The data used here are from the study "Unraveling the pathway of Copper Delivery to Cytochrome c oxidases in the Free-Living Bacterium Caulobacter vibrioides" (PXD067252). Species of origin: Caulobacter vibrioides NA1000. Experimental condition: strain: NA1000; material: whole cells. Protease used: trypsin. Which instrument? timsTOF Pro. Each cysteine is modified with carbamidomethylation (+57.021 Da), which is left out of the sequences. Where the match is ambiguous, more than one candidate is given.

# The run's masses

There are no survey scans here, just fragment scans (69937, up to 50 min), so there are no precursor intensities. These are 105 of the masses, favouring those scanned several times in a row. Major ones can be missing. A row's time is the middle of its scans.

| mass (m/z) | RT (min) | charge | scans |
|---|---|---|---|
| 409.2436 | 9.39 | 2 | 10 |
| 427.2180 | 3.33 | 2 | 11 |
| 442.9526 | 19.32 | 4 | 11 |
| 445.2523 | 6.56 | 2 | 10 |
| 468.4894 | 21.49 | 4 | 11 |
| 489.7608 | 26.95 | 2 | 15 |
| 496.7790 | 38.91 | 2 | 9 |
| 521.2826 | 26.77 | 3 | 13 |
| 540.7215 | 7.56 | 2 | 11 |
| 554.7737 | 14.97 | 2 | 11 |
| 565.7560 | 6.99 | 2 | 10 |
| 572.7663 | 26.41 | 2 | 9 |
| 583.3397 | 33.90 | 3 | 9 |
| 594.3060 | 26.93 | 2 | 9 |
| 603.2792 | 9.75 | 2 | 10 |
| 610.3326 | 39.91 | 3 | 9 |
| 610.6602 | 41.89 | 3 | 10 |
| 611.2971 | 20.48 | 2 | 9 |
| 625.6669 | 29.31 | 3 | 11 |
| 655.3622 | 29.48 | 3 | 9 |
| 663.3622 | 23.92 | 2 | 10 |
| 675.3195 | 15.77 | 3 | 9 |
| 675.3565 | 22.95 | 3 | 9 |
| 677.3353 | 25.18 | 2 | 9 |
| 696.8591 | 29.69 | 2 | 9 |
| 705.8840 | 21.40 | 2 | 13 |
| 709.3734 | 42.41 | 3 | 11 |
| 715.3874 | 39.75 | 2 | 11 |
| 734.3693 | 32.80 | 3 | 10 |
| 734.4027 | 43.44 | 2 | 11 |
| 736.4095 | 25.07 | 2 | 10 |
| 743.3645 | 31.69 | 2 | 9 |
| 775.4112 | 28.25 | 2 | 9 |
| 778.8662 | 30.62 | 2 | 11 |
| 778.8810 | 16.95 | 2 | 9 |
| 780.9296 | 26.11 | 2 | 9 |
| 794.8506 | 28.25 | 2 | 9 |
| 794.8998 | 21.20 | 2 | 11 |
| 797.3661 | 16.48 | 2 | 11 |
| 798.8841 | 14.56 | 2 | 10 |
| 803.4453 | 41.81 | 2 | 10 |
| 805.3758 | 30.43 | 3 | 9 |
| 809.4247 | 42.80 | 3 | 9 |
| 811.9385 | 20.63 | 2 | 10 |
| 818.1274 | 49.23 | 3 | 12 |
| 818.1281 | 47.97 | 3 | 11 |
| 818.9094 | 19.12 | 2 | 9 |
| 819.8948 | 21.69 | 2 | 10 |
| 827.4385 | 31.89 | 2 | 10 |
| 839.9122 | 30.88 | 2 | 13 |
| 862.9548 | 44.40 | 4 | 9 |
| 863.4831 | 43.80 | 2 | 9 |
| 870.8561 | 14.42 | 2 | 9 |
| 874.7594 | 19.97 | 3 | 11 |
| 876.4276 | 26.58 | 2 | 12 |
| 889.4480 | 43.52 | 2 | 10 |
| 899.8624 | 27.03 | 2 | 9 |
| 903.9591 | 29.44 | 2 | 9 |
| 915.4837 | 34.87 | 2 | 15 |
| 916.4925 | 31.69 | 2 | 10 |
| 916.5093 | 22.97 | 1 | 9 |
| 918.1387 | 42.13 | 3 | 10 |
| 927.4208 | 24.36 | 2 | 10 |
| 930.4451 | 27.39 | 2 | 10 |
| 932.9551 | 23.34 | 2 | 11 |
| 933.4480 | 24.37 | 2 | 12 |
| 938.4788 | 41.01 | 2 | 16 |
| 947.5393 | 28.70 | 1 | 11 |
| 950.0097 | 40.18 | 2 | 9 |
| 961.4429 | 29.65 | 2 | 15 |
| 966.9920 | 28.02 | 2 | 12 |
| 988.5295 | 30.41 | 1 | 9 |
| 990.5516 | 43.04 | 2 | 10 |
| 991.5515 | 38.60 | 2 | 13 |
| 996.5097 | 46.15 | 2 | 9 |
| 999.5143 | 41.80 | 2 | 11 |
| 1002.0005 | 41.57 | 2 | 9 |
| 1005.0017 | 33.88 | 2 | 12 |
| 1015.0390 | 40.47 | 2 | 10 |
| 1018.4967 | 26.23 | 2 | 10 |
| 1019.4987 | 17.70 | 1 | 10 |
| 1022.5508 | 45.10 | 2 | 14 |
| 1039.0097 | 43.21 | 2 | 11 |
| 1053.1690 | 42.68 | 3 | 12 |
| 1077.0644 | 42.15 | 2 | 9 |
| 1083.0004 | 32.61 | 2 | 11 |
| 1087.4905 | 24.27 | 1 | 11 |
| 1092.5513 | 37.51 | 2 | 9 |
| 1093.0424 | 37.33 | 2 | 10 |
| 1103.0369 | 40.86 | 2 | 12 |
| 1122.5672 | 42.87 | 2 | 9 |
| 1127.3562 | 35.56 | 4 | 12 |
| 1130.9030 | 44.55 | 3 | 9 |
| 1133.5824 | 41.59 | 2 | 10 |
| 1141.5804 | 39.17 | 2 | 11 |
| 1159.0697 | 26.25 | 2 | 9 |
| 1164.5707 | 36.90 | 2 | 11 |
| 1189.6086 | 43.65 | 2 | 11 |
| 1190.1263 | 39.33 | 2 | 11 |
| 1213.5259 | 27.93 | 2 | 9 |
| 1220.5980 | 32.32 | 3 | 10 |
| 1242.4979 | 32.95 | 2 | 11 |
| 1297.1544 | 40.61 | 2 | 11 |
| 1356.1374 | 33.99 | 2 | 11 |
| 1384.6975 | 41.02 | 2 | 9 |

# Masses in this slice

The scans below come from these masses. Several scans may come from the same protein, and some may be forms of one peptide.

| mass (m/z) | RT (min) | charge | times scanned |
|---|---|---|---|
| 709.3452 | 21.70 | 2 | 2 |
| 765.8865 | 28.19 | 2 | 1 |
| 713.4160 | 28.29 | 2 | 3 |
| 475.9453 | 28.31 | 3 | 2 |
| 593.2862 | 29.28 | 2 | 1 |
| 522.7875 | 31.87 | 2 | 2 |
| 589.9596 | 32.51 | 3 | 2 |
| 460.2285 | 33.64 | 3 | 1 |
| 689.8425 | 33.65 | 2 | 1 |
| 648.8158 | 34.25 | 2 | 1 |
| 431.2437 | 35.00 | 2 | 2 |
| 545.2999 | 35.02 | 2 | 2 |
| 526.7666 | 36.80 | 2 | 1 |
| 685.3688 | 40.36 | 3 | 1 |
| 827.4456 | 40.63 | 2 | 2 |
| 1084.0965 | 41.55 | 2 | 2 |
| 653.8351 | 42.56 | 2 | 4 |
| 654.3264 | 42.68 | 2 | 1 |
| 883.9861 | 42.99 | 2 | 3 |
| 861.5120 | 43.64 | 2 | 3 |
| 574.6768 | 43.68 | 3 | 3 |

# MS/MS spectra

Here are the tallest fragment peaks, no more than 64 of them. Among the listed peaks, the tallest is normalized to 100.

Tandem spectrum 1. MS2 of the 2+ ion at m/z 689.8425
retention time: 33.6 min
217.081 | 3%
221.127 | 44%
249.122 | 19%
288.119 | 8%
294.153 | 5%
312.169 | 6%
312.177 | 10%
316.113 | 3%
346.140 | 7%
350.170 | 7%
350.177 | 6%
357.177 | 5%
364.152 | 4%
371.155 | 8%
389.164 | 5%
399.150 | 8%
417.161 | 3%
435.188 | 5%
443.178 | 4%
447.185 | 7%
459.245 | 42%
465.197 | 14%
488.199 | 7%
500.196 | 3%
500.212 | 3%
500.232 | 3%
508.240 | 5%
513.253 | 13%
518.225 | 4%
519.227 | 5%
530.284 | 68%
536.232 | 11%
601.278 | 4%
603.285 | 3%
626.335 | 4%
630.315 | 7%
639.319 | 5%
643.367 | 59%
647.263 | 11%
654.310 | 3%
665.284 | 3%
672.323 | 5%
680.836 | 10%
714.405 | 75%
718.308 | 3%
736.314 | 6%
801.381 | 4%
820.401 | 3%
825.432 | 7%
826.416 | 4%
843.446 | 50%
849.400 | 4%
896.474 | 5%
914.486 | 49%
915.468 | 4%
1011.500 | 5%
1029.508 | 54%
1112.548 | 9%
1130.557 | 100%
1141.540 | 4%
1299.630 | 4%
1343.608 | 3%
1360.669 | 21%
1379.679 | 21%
Ion assignments: 217.081 (int(TD)) | 221.127 (a2) | 249.122 (b2) | 288.119 (int(TDA)) | 312.177 (y2) | 316.113 (int(DAE)) | 346.140 (int(FTD-18)) | 350.170 (b3) | 364.152 (int(FTD)) | 417.161 (int(TDAE)) | 435.188 (int(FTDA)) | 447.185 (b4-18) | 459.245 (y3) | 465.197 (b4) | 508.240 (a5) | 513.253 (y4-17) | 518.225 (b5-18) | 530.284 (y4) | 536.232 (b5) | 626.335 (y5-17) | 630.315 (y11-18^2+) | 639.319 (y11^2+) | 643.367 (y5) | 647.263 (b6-18) | 665.284 (b6) | 680.836 (prec-18^2+) | 714.405 (y6) | 718.308 (b7-18) | 736.314 (b7) | 825.432 (y7-18) | 826.416 (y7-17) | 843.446 (y7) | 849.400 (b8) | 896.474 (y8-18) | 914.486 (y8) | 1011.500 (y9-18) | 1029.508 (y9) | 1112.548 (y10-18) | 1130.557 (y10)
Best hit: TFTDAEALAFHR (99%)
From: NADP-dependent malic enzyme (CCNA_03663, A0A0H3CFK2)

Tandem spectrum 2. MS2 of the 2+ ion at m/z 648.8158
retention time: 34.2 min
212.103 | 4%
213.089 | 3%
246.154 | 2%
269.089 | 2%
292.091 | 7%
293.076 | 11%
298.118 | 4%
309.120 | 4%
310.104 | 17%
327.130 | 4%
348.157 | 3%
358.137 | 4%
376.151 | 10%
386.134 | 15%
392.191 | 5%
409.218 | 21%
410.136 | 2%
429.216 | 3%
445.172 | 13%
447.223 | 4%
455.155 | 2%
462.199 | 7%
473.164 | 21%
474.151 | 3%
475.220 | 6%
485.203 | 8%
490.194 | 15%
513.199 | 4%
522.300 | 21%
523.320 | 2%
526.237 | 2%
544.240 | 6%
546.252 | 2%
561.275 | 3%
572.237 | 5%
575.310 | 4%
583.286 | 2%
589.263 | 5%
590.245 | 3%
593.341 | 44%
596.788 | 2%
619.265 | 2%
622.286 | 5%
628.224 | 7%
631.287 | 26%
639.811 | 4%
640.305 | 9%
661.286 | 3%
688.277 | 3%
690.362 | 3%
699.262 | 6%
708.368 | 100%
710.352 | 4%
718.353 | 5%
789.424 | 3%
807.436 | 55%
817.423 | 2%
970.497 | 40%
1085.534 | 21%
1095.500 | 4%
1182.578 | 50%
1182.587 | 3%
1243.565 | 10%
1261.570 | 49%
Ion assignments: 212.103 (b2) | 246.154 (y2) | 309.120 (b3-18) | 310.104 (b3-17) | 327.130 (b3) | 376.151 (int(PDY)) | 392.191 (y3-17) | 409.218 (y3) | 462.199 (a4) | 473.164 (b4-17) | 475.220 (int(PDYV)) | 490.194 (b4) | 522.300 (y4) | 572.237 (b5-17) | 583.286 (y10-17^2+) | 589.263 (b5) | 590.245 (int(PDYVD)) | 593.341 (y5) | 639.811 (prec-18^2+) | 640.305 (prec-17^2+) | 661.286 (int(PDYVDA)) | 690.362 (y6-18) | 708.368 (y6) | 789.424 (y7-18) | 807.436 (y7) | 970.497 (y8) | 1085.534 (y9) | 1182.578 (y10)
Best hit: NPDYVDALYAR (99%)
From: NADP-dependent malic enzyme (CCNA_03663, A0A0H3CFK2)

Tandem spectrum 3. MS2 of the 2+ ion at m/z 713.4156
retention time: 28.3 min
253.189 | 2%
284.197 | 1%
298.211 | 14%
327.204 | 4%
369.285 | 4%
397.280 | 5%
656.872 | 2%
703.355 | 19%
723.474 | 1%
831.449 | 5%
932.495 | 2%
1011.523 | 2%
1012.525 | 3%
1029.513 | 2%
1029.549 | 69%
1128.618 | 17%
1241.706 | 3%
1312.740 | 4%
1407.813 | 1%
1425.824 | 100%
Ion assignments: 284.197 (int(AIV)) | 298.211 (b3) | 327.204 (int(PTK)) | 369.285 (a4) | 397.280 (b4) | 656.872 (y12^2+) | 703.355 (y6) | 723.474 (b7) | 831.449 (y7) | 932.495 (y8) | 1012.525 (y9-17) | 1029.549 (y9) | 1128.618 (y10) | 1241.706 (y11) | 1312.740 (y12) | 1425.824 (prec)
Best hit: IAIVPTKPMATQR (99%)
From: NADP-dependent malic enzyme (CCNA_03663, A0A0H3CFK2)

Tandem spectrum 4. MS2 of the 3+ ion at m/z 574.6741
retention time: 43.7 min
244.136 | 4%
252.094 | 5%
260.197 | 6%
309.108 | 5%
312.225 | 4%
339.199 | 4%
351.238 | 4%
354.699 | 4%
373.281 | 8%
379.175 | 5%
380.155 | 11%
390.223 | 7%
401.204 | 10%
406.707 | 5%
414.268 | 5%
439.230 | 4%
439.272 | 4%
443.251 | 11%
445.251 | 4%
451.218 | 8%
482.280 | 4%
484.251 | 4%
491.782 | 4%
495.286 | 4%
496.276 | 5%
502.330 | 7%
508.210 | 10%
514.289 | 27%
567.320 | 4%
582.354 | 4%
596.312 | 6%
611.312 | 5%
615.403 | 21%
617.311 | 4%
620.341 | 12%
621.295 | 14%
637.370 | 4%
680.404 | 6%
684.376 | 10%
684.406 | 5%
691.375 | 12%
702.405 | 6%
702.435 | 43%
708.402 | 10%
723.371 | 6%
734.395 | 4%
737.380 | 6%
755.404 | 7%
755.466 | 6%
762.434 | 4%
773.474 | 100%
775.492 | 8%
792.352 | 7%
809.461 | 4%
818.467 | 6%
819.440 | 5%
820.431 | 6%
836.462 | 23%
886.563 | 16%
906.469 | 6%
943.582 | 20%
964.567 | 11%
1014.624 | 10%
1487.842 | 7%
Ion assignments: 260.197 (y2) | 312.225 (b3) | 373.281 (y3) | 401.204 (int(ASLE)) | 443.251 (int(SLEL)) | 502.330 (y4) | 615.403 (y5) | 620.341 (b7-17) | 637.370 (b7) | 680.404 (a8) | 691.375 (b8-17) | 702.435 (y6) | 708.402 (b8) | 755.466 (y7-18) | 762.434 (y16^2+) | 773.474 (y7) | 818.467 (b10-18) | 819.440 (b10-17) | 836.462 (b10) | 886.563 (y8) | 943.582 (y9) | 1014.624 (y10)
Best hit: VVLNGPGAAGIASLELIK (99%)
From: NADP-dependent malic enzyme (CCNA_03663, A0A0H3CFK2)

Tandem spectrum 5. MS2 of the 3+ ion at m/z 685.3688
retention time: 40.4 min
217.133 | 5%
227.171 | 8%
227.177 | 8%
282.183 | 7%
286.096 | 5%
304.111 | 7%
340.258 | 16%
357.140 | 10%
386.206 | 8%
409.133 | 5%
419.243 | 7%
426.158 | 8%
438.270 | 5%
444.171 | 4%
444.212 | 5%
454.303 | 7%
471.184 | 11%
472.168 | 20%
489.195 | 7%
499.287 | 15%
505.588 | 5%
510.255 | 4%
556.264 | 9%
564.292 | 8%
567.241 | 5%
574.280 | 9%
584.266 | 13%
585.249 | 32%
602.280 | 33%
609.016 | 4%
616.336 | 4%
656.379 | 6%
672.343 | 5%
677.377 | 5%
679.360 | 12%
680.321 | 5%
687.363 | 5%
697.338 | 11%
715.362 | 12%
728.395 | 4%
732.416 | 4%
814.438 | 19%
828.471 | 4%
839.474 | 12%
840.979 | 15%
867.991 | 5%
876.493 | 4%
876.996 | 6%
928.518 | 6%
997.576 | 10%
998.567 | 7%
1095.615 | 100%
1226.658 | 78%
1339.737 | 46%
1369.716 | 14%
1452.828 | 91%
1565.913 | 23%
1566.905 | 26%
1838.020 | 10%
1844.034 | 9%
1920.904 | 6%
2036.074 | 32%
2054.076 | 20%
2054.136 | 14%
Ion assignments: 227.177 (int(IL)) | 282.183 (int(PAI)) | 304.111 (b3) | 340.258 (int(ILI)) | 357.140 (b4-18) | 386.206 (int(SANI)) | 419.243 (int(PAIH)) | 454.303 (int(NILI)) | 471.184 (b5-18) | 472.168 (b5-17) | 489.195 (b5) | 574.280 (a6) | 584.266 (b6-18) | 585.249 (b6-17) | 602.280 (b6) | 677.377 (y7) | 679.360 (prec-18^3+) | 687.363 (a7) | 715.362 (b7) | 814.438 (y8) | 998.567 (y10) | 1095.615 (y11) | 1226.658 (y12) | 1339.737 (y13) | 1452.828 (y14) | 1565.913 (y15) | 1566.905 (y15 iso1) | 1838.020 (y18)
Best hit: TDSANILIMPAIHAASISTK (99%)
From: NADP-dependent malic enzyme (CCNA_03663, A0A0H3CFK2)

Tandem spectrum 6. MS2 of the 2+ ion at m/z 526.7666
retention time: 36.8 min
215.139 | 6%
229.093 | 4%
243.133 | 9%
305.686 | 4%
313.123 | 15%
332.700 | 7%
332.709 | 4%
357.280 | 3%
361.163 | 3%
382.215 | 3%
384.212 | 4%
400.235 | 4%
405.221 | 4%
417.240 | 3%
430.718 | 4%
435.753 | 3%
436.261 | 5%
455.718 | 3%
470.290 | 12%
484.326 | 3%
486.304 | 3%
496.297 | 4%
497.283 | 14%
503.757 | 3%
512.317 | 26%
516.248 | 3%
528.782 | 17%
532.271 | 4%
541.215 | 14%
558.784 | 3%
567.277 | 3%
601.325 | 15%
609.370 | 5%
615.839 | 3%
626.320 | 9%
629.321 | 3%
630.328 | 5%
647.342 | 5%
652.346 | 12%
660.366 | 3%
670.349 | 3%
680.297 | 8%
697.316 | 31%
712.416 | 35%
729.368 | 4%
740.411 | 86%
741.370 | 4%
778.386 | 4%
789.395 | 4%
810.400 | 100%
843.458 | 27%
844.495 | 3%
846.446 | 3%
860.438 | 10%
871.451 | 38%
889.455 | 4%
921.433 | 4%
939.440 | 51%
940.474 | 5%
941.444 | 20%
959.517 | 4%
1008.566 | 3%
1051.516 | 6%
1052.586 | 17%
Ion assignments: no ion series assigned
Best hit: no peptide assigned

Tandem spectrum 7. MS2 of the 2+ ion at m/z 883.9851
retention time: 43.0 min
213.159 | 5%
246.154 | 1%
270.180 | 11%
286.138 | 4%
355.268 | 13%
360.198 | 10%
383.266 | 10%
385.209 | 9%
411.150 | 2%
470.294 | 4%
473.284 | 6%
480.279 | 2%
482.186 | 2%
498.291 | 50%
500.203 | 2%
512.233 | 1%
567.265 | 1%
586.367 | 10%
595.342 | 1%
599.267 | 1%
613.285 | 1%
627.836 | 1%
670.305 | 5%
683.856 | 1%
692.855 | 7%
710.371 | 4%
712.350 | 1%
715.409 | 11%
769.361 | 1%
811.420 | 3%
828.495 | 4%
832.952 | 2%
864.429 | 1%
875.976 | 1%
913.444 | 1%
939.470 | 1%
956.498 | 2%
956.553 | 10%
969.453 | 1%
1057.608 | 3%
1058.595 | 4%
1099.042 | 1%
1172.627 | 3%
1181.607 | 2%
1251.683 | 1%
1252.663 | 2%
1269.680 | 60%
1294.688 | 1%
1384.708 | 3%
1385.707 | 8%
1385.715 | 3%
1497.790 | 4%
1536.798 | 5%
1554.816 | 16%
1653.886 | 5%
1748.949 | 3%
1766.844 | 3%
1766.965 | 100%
Ion assignments: 213.159 (b2) | 246.154 (y2) | 270.180 (b3) | 286.138 (int(GLD)) | 355.268 (a4) | 360.198 (y3) | 383.266 (b4) | 385.209 (int(VGLD)) | 470.294 (a5) | 473.284 (y4) | 480.279 (b5-18) | 498.291 (b5) | 586.367 (y5) | 595.342 (b6) | 683.856 (y13-18^2+) | 692.855 (y13^2+) | 710.371 (b7) | 715.409 (y6) | 811.420 (b8) | 828.495 (y7) | 939.470 (b10) | 956.553 (y9) | 1057.608 (y10) | 1172.627 (y11) | 1181.607 (b12) | 1251.683 (y12-18) | 1252.663 (y12-17) | 1269.680 (y12) | 1294.688 (b13) | 1384.708 (y13) | 1385.715 (y13 iso1) | 1497.790 (y14) | 1536.798 (y15-18) | 1554.816 (y15) | 1653.886 (y16) | 1766.965 (prec)
Best hit: LVGLDPDTAGLEIINAR (99%)
From: NADP-dependent malic enzyme (CCNA_03663, A0A0H3CFK2)

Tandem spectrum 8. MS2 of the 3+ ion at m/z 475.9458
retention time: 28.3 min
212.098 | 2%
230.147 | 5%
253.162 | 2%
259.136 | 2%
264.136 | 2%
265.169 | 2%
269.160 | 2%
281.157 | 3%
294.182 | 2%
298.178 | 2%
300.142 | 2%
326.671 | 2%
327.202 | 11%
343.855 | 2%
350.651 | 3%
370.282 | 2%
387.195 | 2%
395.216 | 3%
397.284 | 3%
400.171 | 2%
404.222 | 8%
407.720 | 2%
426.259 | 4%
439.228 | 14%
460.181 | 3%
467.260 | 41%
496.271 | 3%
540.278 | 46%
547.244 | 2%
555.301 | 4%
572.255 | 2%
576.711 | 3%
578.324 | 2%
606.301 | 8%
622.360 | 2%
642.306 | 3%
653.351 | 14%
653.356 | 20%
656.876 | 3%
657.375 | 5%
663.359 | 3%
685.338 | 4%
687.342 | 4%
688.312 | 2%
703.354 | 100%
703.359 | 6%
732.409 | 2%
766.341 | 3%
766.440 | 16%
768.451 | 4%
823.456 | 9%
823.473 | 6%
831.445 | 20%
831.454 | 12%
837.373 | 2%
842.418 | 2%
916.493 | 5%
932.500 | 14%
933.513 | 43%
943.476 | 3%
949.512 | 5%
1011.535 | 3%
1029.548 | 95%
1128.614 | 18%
The same neutral mass as scan 3, in a different charge state and at about the same time. Recurring here: scan 3's b4, y6, y7, y8, y9, y10 and y12^2+.
Ion assignments: 230.147 (int(TK)) | 298.178 (int(VPT)) | 327.202 (int(PTK)) | 387.195 (y3-17) | 397.284 (b4) | 404.222 (y3) | 407.720 (y7-17^2+) | 606.301 (y5) | 656.876 (y12^2+) | 685.338 (y6-18) | 703.354 (y6) | 831.454 (y7) | 932.500 (y8) | 1011.535 (y9-18) | 1029.548 (y9) | 1128.614 (y10)
Best hit: IAIVPTKPMATQR (99%)
From: NADP-dependent malic enzyme (CCNA_03663, A0A0H3CFK2)

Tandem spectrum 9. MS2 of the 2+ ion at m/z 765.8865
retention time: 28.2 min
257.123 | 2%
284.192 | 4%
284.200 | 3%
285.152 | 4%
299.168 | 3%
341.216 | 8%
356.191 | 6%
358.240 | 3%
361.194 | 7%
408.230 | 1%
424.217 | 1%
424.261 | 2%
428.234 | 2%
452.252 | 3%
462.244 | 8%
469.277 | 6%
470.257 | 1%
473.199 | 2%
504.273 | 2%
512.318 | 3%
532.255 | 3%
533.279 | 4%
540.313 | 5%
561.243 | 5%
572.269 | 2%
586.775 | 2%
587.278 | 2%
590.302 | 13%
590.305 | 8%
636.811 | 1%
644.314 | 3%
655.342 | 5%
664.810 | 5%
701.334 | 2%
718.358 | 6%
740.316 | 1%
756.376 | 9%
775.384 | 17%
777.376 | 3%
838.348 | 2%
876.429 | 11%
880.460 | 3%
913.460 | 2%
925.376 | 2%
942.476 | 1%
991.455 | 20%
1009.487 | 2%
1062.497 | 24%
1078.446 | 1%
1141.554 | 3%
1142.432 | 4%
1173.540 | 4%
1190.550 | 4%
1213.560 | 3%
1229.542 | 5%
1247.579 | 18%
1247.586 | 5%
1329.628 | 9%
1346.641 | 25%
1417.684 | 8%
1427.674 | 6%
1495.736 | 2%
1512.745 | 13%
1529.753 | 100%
Ion assignments: 257.123 (int(GQA)) | 284.200 (b3) | 285.152 (int(VGQ)) | 341.216 (b4) | 356.191 (int(AVGQ)) | 361.194 (y2) | 452.252 (b5-17) | 462.244 (y3) | 469.277 (b5) | 512.318 (a6) | 533.279 (y4) | 540.313 (b6) | 586.775 (y11-18^2+) | 587.278 (y11-17^2+) | 590.305 (y5) | 655.342 (b7) | 664.810 (y13-18^2+) | 701.334 (y6-17) | 718.358 (y6) | 756.376 (b8) | 775.384 (y7) | 876.429 (y8) | 991.455 (y9) | 1062.497 (y10) | 1173.540 (y11-17) | 1190.550 (y11) | 1229.542 (y12-18) | 1247.579 (y12) | 1329.628 (y13-17) | 1346.641 (y13) | 1417.684 (y14)
Best hit: LAVGQADTGQGATWR (99%)
From: 33 kDa chaperonin (hslO, B8GYL6)

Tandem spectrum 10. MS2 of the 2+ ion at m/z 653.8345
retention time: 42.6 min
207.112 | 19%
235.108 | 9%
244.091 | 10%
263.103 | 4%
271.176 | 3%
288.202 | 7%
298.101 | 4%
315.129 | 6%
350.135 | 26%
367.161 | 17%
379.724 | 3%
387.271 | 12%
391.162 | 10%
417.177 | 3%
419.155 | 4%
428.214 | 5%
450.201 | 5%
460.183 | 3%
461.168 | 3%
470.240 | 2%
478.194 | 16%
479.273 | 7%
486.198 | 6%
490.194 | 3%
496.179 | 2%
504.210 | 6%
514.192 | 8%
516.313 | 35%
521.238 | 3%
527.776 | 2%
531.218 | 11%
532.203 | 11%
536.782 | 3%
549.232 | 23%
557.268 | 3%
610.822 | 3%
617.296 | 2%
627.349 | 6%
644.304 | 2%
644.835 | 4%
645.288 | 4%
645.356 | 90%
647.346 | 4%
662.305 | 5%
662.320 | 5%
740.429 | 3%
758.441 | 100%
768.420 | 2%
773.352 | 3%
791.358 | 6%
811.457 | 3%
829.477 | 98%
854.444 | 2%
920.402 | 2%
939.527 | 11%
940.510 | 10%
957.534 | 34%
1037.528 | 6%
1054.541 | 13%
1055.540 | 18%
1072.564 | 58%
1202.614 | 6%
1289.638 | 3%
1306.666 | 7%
Ion assignments: 207.112 (a2) | 235.108 (b2) | 244.091 (int(DQ)) | 263.103 (int(FD)) | 271.176 (y2-17) | 288.202 (y2) | 315.129 (int(DQA)) | 350.135 (b3) | 379.724 (y6^2+) | 387.271 (y3) | 391.162 (int(FDQ)) | 428.214 (int(DQAL)) | 450.201 (a4) | 460.183 (b4-18) | 461.168 (b4-17) | 478.194 (b4) | 479.273 (y8^2+) | 516.313 (y4) | 521.238 (a5) | 527.776 (y9-18^2+) | 531.218 (b5-18) | 532.203 (b5-17) | 536.782 (y9^2+) | 549.232 (b5) | 627.349 (y5-18) | 644.304 (b6-18) | 644.835 (prec-18^2+) | 645.288 (b6-17) | 645.356 (y5) | 662.320 (b6) | 740.429 (y6-18) | 758.441 (y6) | 773.352 (b7-18) | 791.358 (b7) | 829.477 (y7) | 920.402 (b8) | 939.527 (y8-18) | 940.510 (y8-17) | 957.534 (y8) | 1054.541 (y9-18) | 1055.540 (y9-17) | 1072.564 (y9) | 1202.614 (y10-17) | 1306.666 (prec)
Best hit: SFDQALEEVLR (99%)
From: NADP-dependent malic enzyme (CCNA_03663, A0A0H3CFK2)

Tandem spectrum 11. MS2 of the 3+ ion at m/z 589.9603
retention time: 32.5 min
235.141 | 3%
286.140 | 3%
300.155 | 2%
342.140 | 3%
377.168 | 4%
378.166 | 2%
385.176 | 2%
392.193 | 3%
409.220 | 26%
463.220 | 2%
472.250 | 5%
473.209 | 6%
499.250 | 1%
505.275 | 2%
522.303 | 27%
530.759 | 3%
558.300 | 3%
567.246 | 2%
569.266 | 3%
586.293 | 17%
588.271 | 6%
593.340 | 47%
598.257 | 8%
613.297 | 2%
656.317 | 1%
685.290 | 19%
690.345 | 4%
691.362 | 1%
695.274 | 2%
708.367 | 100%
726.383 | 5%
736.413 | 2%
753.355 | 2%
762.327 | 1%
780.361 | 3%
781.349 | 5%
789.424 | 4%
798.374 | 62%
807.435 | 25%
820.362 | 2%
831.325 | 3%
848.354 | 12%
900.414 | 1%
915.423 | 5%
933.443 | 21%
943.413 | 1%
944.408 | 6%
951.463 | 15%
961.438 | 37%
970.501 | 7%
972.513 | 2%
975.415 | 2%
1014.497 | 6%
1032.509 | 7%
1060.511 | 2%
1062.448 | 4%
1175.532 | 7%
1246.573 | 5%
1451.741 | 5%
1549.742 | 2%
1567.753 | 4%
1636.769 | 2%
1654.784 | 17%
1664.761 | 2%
Relative to scan 2, the neutral mass is about 471.24 Da heavier. Shared peaks include scan 2's y3, y4, y5, y6, y7 and y8. Shifted by that mass: scan 2's b3 to 798.374 (b7 here), b4 to 961.438 (b8 here), b5 to 1060.511 (b9 here).
Ion assignments: 286.140 (int(VDA)) | 300.155 (int(DAL)) | 378.166 (int(DYV)) | 392.193 (y3-17) | 409.220 (y3) | 463.220 (int(DALY)) | 472.250 (b4) | 473.209 (int(SDRN)) | 505.275 (y4-17) | 522.303 (y4) | 530.759 (b9^2+) | 558.300 (a5) | 569.266 (b5-17) | 586.293 (b5) | 588.271 (b10^2+) | 593.340 (y5) | 708.367 (y6) | 753.355 (b13-17^2+) | 780.361 (b7-18) | 781.349 (b7-17) | 789.424 (y7-18) | 798.374 (b7) | 807.435 (y7) | 933.443 (a8) | 944.408 (b8-17) | 961.438 (b8) | 970.501 (y8) | 1032.509 (a9) | 1060.511 (b9) | 1175.532 (b10) | 1246.573 (b11) | 1549.742 (y13-18) | 1567.753 (y13) | 1636.769 (y14-18) | 1654.784 (y14)
Best hit: LSDRNPDYVDALYAR (99%)
From: NADP-dependent malic enzyme (CCNA_03663, A0A0H3CFK2)

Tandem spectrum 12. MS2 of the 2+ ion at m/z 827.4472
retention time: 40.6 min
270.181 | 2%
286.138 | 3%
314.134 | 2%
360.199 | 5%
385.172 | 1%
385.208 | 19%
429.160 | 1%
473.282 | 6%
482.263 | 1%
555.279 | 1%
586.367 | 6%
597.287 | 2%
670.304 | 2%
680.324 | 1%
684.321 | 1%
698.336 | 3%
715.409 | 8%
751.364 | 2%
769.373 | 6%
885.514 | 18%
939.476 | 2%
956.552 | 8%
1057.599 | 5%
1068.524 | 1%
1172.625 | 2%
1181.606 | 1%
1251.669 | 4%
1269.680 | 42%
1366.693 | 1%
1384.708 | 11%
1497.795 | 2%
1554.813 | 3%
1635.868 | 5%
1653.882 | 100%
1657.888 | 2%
Compared with scan 7, the neutral mass is about 113.08 Da lighter. The peaks in common include scan 7's y6, y9, y10, y11, y12, y13, y14 and y15. Shifted by that mass: that scan's b5 to 385.208 (b4 here), b6 to 482.263 (b5 here), b7 to 597.287 (b6 here), b8 to 698.336 (b7 here), b12 to 1068.524 (b11 here).
Ion assignments: 270.181 (b3) | 286.138 (int(GLD)) | 314.134 (int(PDT)) | 360.199 (y3) | 385.172 (int(PDTA)) | 385.208 (b4) | 429.160 (int(DPDT)) | 473.282 (y4) | 482.263 (b5) | 555.279 (int(PDTAGL)) | 586.367 (y5) | 597.287 (b6) | 680.324 (b7-18) | 698.336 (b7) | 715.409 (y6) | 751.364 (b8-18) | 769.373 (b8) | 885.514 (y8) | 939.476 (b10) | 956.552 (y9) | 1057.599 (y10) | 1068.524 (b11) | 1172.625 (y11) | 1181.606 (b12) | 1251.669 (y12-18) | 1269.680 (y12) | 1366.693 (y13-18) | 1384.708 (y13) | 1497.795 (y14) | 1554.813 (y15) | 1653.882 (prec)
Best hit: VGLDPDTAGLEIINAR (99%)
From: NADP-dependent malic enzyme (CCNA_03663, A0A0H3CFK2)

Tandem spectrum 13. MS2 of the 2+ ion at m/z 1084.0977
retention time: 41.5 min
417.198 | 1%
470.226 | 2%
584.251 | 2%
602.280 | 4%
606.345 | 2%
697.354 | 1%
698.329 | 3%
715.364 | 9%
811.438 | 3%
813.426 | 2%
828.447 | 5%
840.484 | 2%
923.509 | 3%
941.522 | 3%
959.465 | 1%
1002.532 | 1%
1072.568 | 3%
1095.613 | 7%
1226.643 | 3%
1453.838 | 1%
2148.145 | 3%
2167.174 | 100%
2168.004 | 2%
Against scan 5, this peptide measures about 113.10 Da heavier. Recurring here: scan 5's y11 and y12. Shifted by that mass: that scan's b3 to 417.198 (b4 here), b5 to 602.280 (b6 here), b6 to 715.364 (b7 here), b7 to 828.447 (b8 here).
Ion assignments: 417.198 (b4) | 470.226 (b5-18) | 602.280 (b6) | 606.345 (y6) | 697.354 (b7-18) | 698.329 (b7-17) | 715.364 (b7) | 828.447 (b8) | 840.484 (y16^2+) | 923.509 (b9-18) | 941.522 (b9) | 1002.532 (b20-17^2+) | 1072.568 (b10) | 1095.613 (y11) | 1226.643 (y12) | 2167.174 (prec)
Best hit: LTDSANILIMPAIHAASISTK (90%)
From: NADP-dependent malic enzyme (CCNA_03663, A0A0H3CFK2)

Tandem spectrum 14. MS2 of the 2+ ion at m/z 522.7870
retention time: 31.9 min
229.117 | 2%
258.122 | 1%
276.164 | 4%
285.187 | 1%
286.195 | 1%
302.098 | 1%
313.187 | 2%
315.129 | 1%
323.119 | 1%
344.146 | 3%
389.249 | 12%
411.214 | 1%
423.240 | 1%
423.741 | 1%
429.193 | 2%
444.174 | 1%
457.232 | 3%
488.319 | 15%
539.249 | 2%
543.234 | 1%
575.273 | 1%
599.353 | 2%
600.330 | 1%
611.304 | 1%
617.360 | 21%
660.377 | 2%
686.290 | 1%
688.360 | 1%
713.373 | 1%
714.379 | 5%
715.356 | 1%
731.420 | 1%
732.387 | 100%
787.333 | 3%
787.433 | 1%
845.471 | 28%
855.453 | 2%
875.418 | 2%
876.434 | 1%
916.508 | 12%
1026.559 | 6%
Ion assignments: 229.117 (int(ID)) | 276.164 (y2) | 313.187 (b4) | 344.146 (int(DEV)) | 389.249 (y3) | 423.240 (y7^2+) | 457.232 (int(IDEV)) | 488.319 (y4) | 539.249 (b6-18) | 599.353 (y5-18) | 600.330 (y5-17) | 617.360 (y5) | 714.379 (y6-18) | 715.356 (y6-17) | 732.387 (y6) | 845.471 (y7) | 916.508 (y8)
Best hit: GAAIDEVLTR (99%)
From: 33 kDa chaperonin (hslO, B8GYL6)

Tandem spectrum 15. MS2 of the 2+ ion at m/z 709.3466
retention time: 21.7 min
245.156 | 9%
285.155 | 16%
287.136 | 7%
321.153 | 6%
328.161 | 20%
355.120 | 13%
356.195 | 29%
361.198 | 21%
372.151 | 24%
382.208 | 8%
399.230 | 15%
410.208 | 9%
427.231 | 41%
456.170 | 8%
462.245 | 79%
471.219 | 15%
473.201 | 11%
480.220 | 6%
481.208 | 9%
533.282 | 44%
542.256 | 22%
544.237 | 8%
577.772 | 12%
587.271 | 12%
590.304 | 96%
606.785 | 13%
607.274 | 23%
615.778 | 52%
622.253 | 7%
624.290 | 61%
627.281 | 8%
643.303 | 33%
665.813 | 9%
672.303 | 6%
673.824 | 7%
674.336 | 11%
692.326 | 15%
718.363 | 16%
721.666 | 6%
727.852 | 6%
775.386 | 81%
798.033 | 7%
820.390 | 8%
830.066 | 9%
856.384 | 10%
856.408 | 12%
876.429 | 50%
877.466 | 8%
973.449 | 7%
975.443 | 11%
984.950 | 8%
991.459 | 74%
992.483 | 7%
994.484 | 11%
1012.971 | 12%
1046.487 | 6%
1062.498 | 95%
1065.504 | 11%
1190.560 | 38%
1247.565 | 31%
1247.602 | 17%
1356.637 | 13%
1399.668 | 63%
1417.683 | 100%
Against scan 9, this peptide measures about 113.08 Da lighter. The peaks in common include scan 9's y5, y6, y7, y8, y9, y10, y11 and y12. Shifted by that mass: scan 9's b5 to 356.195 (b4 here), b6 to 427.231 (b5 here), b7 to 542.256 (b6 here), b8 to 643.303 (b7 here).
Ion assignments: 285.155 (int(VGQ)) | 287.136 (int(TGQ)) | 356.195 (b4) | 361.198 (y2) | 372.151 (int(GQAD)) | 410.208 (b5-17) | 427.231 (b5) | 462.245 (y3) | 533.282 (y4) | 542.256 (b6) | 587.271 (y11-17^2+) | 590.304 (y5) | 615.778 (y12-17^2+) | 624.290 (y12^2+) | 643.303 (b7) | 673.824 (y13^2+) | 718.363 (y6) | 775.386 (y7) | 876.429 (y8) | 973.449 (y9-18) | 991.459 (y9) | 1062.498 (y10) | 1190.560 (y11) | 1247.565 (y12) | 1417.683 (prec)
Best hit: AVGQADTGQGATWR (99%)
From: 33 kDa chaperonin (hslO, B8GYL6)

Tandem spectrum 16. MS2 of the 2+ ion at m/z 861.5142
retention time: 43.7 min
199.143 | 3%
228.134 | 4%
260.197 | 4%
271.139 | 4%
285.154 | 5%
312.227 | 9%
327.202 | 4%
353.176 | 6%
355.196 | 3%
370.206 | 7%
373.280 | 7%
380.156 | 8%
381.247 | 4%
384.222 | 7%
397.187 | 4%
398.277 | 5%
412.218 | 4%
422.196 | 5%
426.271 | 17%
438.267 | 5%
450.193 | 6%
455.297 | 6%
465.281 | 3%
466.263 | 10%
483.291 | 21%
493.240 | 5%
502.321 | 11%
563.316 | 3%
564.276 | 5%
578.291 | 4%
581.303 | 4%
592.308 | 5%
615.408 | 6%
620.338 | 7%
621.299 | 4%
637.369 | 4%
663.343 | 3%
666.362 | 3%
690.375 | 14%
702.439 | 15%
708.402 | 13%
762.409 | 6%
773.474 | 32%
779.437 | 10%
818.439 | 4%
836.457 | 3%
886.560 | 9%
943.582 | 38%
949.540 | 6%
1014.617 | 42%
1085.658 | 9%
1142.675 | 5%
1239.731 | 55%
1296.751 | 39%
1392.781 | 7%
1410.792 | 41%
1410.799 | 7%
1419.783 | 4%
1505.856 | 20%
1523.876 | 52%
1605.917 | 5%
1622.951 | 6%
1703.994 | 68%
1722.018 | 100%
The same neutral mass as scan 4, at another charge and at about the same time. Recurring here: that scan's y3, y4, y5, y6, y7, y8, y9 and y10.
Ion assignments: 199.143 (b2) | 228.134 (int(LN)) | 260.197 (y2) | 285.154 (int(LNG)) | 312.227 (b3) | 327.202 (int(VLN)) | 373.280 (y3) | 384.222 (int(VLNG)) | 398.277 (a4) | 426.271 (b4) | 455.297 (a5) | 465.281 (b5-18) | 466.263 (b5-17) | 483.291 (b5) | 502.321 (y4) | 563.316 (b6-17) | 615.408 (y5) | 620.338 (b7-17) | 637.369 (b7) | 702.439 (y6) | 708.402 (b8) | 762.409 (b9-17) | 773.474 (y7) | 779.437 (b9) | 836.457 (b10) | 886.560 (y8) | 943.582 (y9) | 949.540 (b11) | 1014.617 (y10) | 1085.658 (y11) | 1142.675 (y12) | 1239.731 (y13) | 1296.751 (y14) | 1392.781 (y15-18) | 1410.792 (y15) | 1505.856 (y16-18) | 1523.876 (y16) | 1605.917 (y17-17) | 1622.951 (y17) | 1722.018 (prec)
Best hit: VVLNGPGAAGIASLELIK (99%)
From: NADP-dependent malic enzyme (CCNA_03663, A0A0H3CFK2)

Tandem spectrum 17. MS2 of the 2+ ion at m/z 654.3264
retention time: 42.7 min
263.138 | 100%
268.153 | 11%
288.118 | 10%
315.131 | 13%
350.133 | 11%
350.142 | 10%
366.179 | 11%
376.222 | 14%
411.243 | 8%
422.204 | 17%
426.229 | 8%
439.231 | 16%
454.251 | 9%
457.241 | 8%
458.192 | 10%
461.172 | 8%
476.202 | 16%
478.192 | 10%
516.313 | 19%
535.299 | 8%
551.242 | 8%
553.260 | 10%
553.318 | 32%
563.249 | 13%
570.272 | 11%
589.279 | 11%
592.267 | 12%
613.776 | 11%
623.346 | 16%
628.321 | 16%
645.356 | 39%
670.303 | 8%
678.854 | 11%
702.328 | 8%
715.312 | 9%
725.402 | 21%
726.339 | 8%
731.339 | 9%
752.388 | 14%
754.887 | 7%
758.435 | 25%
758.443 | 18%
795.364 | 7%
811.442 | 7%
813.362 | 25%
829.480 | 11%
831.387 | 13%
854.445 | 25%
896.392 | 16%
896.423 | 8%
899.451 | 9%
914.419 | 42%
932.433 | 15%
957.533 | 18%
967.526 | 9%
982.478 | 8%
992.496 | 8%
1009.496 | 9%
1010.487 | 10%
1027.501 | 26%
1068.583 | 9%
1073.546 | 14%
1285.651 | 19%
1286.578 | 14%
Against scan 10, the neutral mass is about 0.98 Da heavier. Recurring here: scan 10's b3, y4, y5, y6 and y7. Shifted by that mass: that scan's y9 to 1073.546.
Ion assignments: 350.133 (b3) | 461.172 (b4-18) | 516.313 (y4) | 628.321 (y5-17) | 645.356 (y5) | 758.443 (y6) | 829.480 (y7) | 1073.546 (y9)
Best hit: SFDQ[+0.9840]ALEEVLR (75%); or SFDQALEEVLR with an M+1 precursor (10%)
The extra dalton could be deamidation or an isotope peak.
From: NADP-dependent malic enzyme (CCNA_03663, A0A0H3CFK2)

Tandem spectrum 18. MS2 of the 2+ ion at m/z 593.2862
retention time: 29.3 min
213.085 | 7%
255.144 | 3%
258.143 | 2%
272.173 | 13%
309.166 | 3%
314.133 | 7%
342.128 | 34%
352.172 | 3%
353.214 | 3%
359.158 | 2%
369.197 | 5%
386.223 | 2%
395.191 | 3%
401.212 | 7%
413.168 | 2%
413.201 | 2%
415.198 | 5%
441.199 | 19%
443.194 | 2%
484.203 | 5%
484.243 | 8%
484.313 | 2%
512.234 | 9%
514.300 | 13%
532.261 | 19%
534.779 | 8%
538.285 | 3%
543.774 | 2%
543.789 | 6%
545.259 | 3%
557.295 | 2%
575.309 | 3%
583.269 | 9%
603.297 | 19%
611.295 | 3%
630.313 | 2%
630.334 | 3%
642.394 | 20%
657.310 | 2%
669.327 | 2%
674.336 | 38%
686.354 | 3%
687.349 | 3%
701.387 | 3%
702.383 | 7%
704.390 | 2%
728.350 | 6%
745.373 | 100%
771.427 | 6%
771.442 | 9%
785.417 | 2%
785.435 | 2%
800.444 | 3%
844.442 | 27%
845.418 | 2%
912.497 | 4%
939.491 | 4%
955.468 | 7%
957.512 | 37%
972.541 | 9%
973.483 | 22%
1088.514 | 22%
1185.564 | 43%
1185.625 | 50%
Ion assignments: 213.085 (b2) | 314.133 (a3) | 342.128 (b3) | 352.172 (y3-17) | 369.197 (y3) | 413.201 (a4) | 441.199 (b4) | 484.243 (a5) | 512.234 (b5) | 532.261 (y4) | 583.269 (b6) | 603.297 (y5) | 657.310 (y6-17) | 674.336 (y6) | 728.350 (y7-17) | 745.373 (y7) | 844.442 (y8) | 955.468 (y9-18) | 973.483 (y9) | 1088.514 (y10) | 1185.564 (prec)
Best hit: PDEVAAAYHGR (99%)
From: NADP-dependent malic enzyme (CCNA_03663, A0A0H3CFK2)

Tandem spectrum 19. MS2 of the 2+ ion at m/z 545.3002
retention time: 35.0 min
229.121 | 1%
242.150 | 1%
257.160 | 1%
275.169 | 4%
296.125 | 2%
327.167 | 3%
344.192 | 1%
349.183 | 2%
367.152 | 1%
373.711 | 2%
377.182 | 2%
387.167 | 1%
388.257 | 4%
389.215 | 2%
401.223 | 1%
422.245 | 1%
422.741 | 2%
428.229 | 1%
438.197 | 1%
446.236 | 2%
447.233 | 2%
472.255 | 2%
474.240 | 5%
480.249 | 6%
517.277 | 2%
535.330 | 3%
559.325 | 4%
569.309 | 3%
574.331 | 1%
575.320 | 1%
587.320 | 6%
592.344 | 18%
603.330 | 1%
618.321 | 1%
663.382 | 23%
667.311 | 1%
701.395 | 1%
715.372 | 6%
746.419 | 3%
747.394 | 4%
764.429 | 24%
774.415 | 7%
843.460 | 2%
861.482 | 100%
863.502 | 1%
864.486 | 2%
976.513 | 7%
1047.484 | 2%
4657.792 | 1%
Ion assignments: 229.121 (b2) | 242.150 (int(LQ)) | 257.160 (y2-18) | 275.169 (y2) | 327.167 (int(PTAG)) | 373.711 (y7-18^2+) | 377.182 (int(TAGF)) | 388.257 (y3) | 422.245 (y8-18^2+) | 480.249 (b5-18) | 535.330 (y4) | 575.320 (y5-17) | 587.320 (int(PTAGFL)) | 592.344 (y5) | 663.382 (y6) | 746.419 (y7-18) | 747.394 (y7-17) | 764.429 (y7) | 843.460 (y8-18) | 861.482 (y8) | 976.513 (y9)
Best hit: LDPTAGFLQK (99%)
From: NADP-dependent malic enzyme (CCNA_03663, A0A0H3CFK2)

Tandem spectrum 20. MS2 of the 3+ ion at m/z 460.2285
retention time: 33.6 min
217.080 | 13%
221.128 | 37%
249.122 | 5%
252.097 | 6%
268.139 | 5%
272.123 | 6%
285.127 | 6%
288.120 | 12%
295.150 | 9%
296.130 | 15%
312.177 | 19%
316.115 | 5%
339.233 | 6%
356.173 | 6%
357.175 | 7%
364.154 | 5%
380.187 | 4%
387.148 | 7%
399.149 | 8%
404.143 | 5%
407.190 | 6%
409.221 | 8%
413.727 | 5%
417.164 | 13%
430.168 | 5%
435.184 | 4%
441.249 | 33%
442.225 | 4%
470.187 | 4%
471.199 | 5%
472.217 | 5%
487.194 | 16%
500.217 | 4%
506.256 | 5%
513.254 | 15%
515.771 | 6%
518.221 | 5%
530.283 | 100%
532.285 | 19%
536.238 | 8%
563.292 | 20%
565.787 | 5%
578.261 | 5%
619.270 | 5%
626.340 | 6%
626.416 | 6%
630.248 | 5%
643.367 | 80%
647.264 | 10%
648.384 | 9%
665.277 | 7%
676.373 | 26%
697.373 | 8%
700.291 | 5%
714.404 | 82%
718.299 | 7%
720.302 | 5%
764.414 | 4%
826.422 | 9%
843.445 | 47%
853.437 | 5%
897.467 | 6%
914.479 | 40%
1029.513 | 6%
Same neutral mass as scan 1, at another charge and at about the same time. The peaks in common include scan 1's b6, y2, y4, y5, y6, y7, y8 and y9.
Ion assignments: 217.080 (int(TD)) | 221.128 (a2) | 249.122 (b2) | 272.123 (int(AEA)) | 288.120 (int(TDA)) | 295.150 (y2-17) | 312.177 (y2) | 316.115 (int(DAE)) | 356.173 (int(AFH)) | 387.148 (int(DAEA)) | 417.164 (int(TDAE)) | 435.184 (int(FTDA)) | 506.256 (y9-18^2+) | 513.254 (y4-17) | 518.221 (b5-18) | 530.283 (y4) | 536.238 (b5) | 565.787 (y10^2+) | 626.340 (y5-17) | 643.367 (y5) | 647.264 (b6-18) | 665.277 (b6) | 697.373 (y6-17) | 714.404 (y6) | 718.299 (b7-18) | 826.422 (y7-17) | 843.445 (y7) | 914.479 (y8) | 1029.513 (y9)
Best hit: TFTDAEALAFHR (99%)
From: NADP-dependent malic enzyme (CCNA_03663, A0A0H3CFK2)

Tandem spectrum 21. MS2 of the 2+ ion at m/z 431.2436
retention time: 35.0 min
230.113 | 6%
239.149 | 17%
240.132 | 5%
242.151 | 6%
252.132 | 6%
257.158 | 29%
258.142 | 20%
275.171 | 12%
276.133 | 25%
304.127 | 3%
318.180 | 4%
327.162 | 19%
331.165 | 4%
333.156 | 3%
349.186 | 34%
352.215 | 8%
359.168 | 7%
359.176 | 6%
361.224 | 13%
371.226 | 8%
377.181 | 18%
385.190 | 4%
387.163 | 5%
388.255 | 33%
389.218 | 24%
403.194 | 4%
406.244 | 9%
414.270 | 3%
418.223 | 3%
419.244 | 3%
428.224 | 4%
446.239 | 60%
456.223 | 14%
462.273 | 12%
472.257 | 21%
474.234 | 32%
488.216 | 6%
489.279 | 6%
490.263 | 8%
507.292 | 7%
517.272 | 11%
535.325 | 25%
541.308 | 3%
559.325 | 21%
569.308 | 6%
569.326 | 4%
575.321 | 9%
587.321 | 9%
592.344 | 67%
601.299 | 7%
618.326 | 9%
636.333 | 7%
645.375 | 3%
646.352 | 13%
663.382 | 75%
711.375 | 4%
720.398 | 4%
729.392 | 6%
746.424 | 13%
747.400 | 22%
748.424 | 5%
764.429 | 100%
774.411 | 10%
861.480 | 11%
Against scan 19, the neutral mass is about 228.11 Da lighter. Recurring here: scan 19's y2, y3, y4, y5, y6 and y7.
Ion assignments: 230.113 (int(TAG)) | 242.151 (a3) | 252.132 (b3-18) | 257.158 (y2-18) | 258.142 (y2-17) | 275.171 (y2) | 276.133 (int(AGF)) | 318.180 (int(GFL)) | 327.162 (b4) | 371.226 (y3-17) | 377.181 (int(TAGF)) | 388.255 (y3) | 389.218 (int(FLQ)) | 446.239 (a5) | 456.223 (b5-18) | 474.234 (b5) | 535.325 (y4) | 559.325 (a6) | 569.308 (b6-18) | 575.321 (y5-17) | 587.321 (b6) | 592.344 (y5) | 646.352 (y6-17) | 663.382 (y6) | 746.424 (y7-18) | 747.400 (y7-17) | 764.429 (y7) | 861.480 (prec)
Best hit: PTAGFLQK (99%)
From: NADP-dependent malic enzyme (CCNA_03663, A0A0H3CFK2)

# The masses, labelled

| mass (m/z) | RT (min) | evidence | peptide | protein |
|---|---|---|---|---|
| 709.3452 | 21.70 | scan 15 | AVGQADTGQGATWR | hslO |
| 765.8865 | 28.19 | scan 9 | LAVGQADTGQGATWR | hslO |
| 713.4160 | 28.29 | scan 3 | IAIVPTKPMATQR | NADP-dependent malic enzyme (A0A0H3CFK2) |
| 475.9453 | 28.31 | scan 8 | IAIVPTKPMATQR | NADP-dependent malic enzyme (A0A0H3CFK2) |
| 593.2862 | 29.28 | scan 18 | PDEVAAAYHGR | NADP-dependent malic enzyme (A0A0H3CFK2) |
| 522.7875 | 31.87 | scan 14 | GAAIDEVLTR | hslO |
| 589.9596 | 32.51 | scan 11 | LSDRNPDYVDALYAR | NADP-dependent malic enzyme (A0A0H3CFK2) |
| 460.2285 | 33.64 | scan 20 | TFTDAEALAFHR | NADP-dependent malic enzyme (A0A0H3CFK2) |
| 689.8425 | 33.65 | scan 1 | TFTDAEALAFHR | NADP-dependent malic enzyme (A0A0H3CFK2) |
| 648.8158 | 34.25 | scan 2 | NPDYVDALYAR | NADP-dependent malic enzyme (A0A0H3CFK2) |
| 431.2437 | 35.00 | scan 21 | PTAGFLQK | NADP-dependent malic enzyme (A0A0H3CFK2) |
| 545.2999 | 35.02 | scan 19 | LDPTAGFLQK | NADP-dependent malic enzyme (A0A0H3CFK2) |
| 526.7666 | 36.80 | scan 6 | unassigned | - |
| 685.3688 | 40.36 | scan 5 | TDSANILIMPAIHAASISTK | NADP-dependent malic enzyme (A0A0H3CFK2) |
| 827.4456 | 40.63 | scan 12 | VGLDPDTAGLEIINAR | NADP-dependent malic enzyme (A0A0H3CFK2) |
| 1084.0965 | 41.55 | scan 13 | LTDSANILIMPAIHAASISTK | NADP-dependent malic enzyme (A0A0H3CFK2) |
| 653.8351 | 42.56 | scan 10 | SFDQALEEVLR | NADP-dependent malic enzyme (A0A0H3CFK2) |
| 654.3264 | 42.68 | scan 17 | SFDQ[+0.9840]ALEEVLR (uncertain) | NADP-dependent malic enzyme (A0A0H3CFK2) |
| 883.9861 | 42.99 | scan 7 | LVGLDPDTAGLEIINAR | NADP-dependent malic enzyme (A0A0H3CFK2) |
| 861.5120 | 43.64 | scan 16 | VVLNGPGAAGIASLELIK | NADP-dependent malic enzyme (A0A0H3CFK2) |
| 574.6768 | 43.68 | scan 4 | VVLNGPGAAGIASLELIK | NADP-dependent malic enzyme (A0A0H3CFK2) |

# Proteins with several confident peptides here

- Scans 1, 2, 3, 4, 5, 7, 8, 10, 11, 12, 13, 16, 17, 18, 19, 20 and 21: 13 peptides of NADP-dependent malic enzyme (CCNA_03663, A0A0H3CFK2). These scans cover residues 13-24, 31-43, 200-217, 369-379, 433-442, 494-525, 567-577 and 694-714 of its 766 residues.
- Scans 9, 14 and 15: 3 peptides of 33 kDa chaperonin (hslO, B8GYL6). These scans cover residues 33-42 and 172-186 of its 302 residues.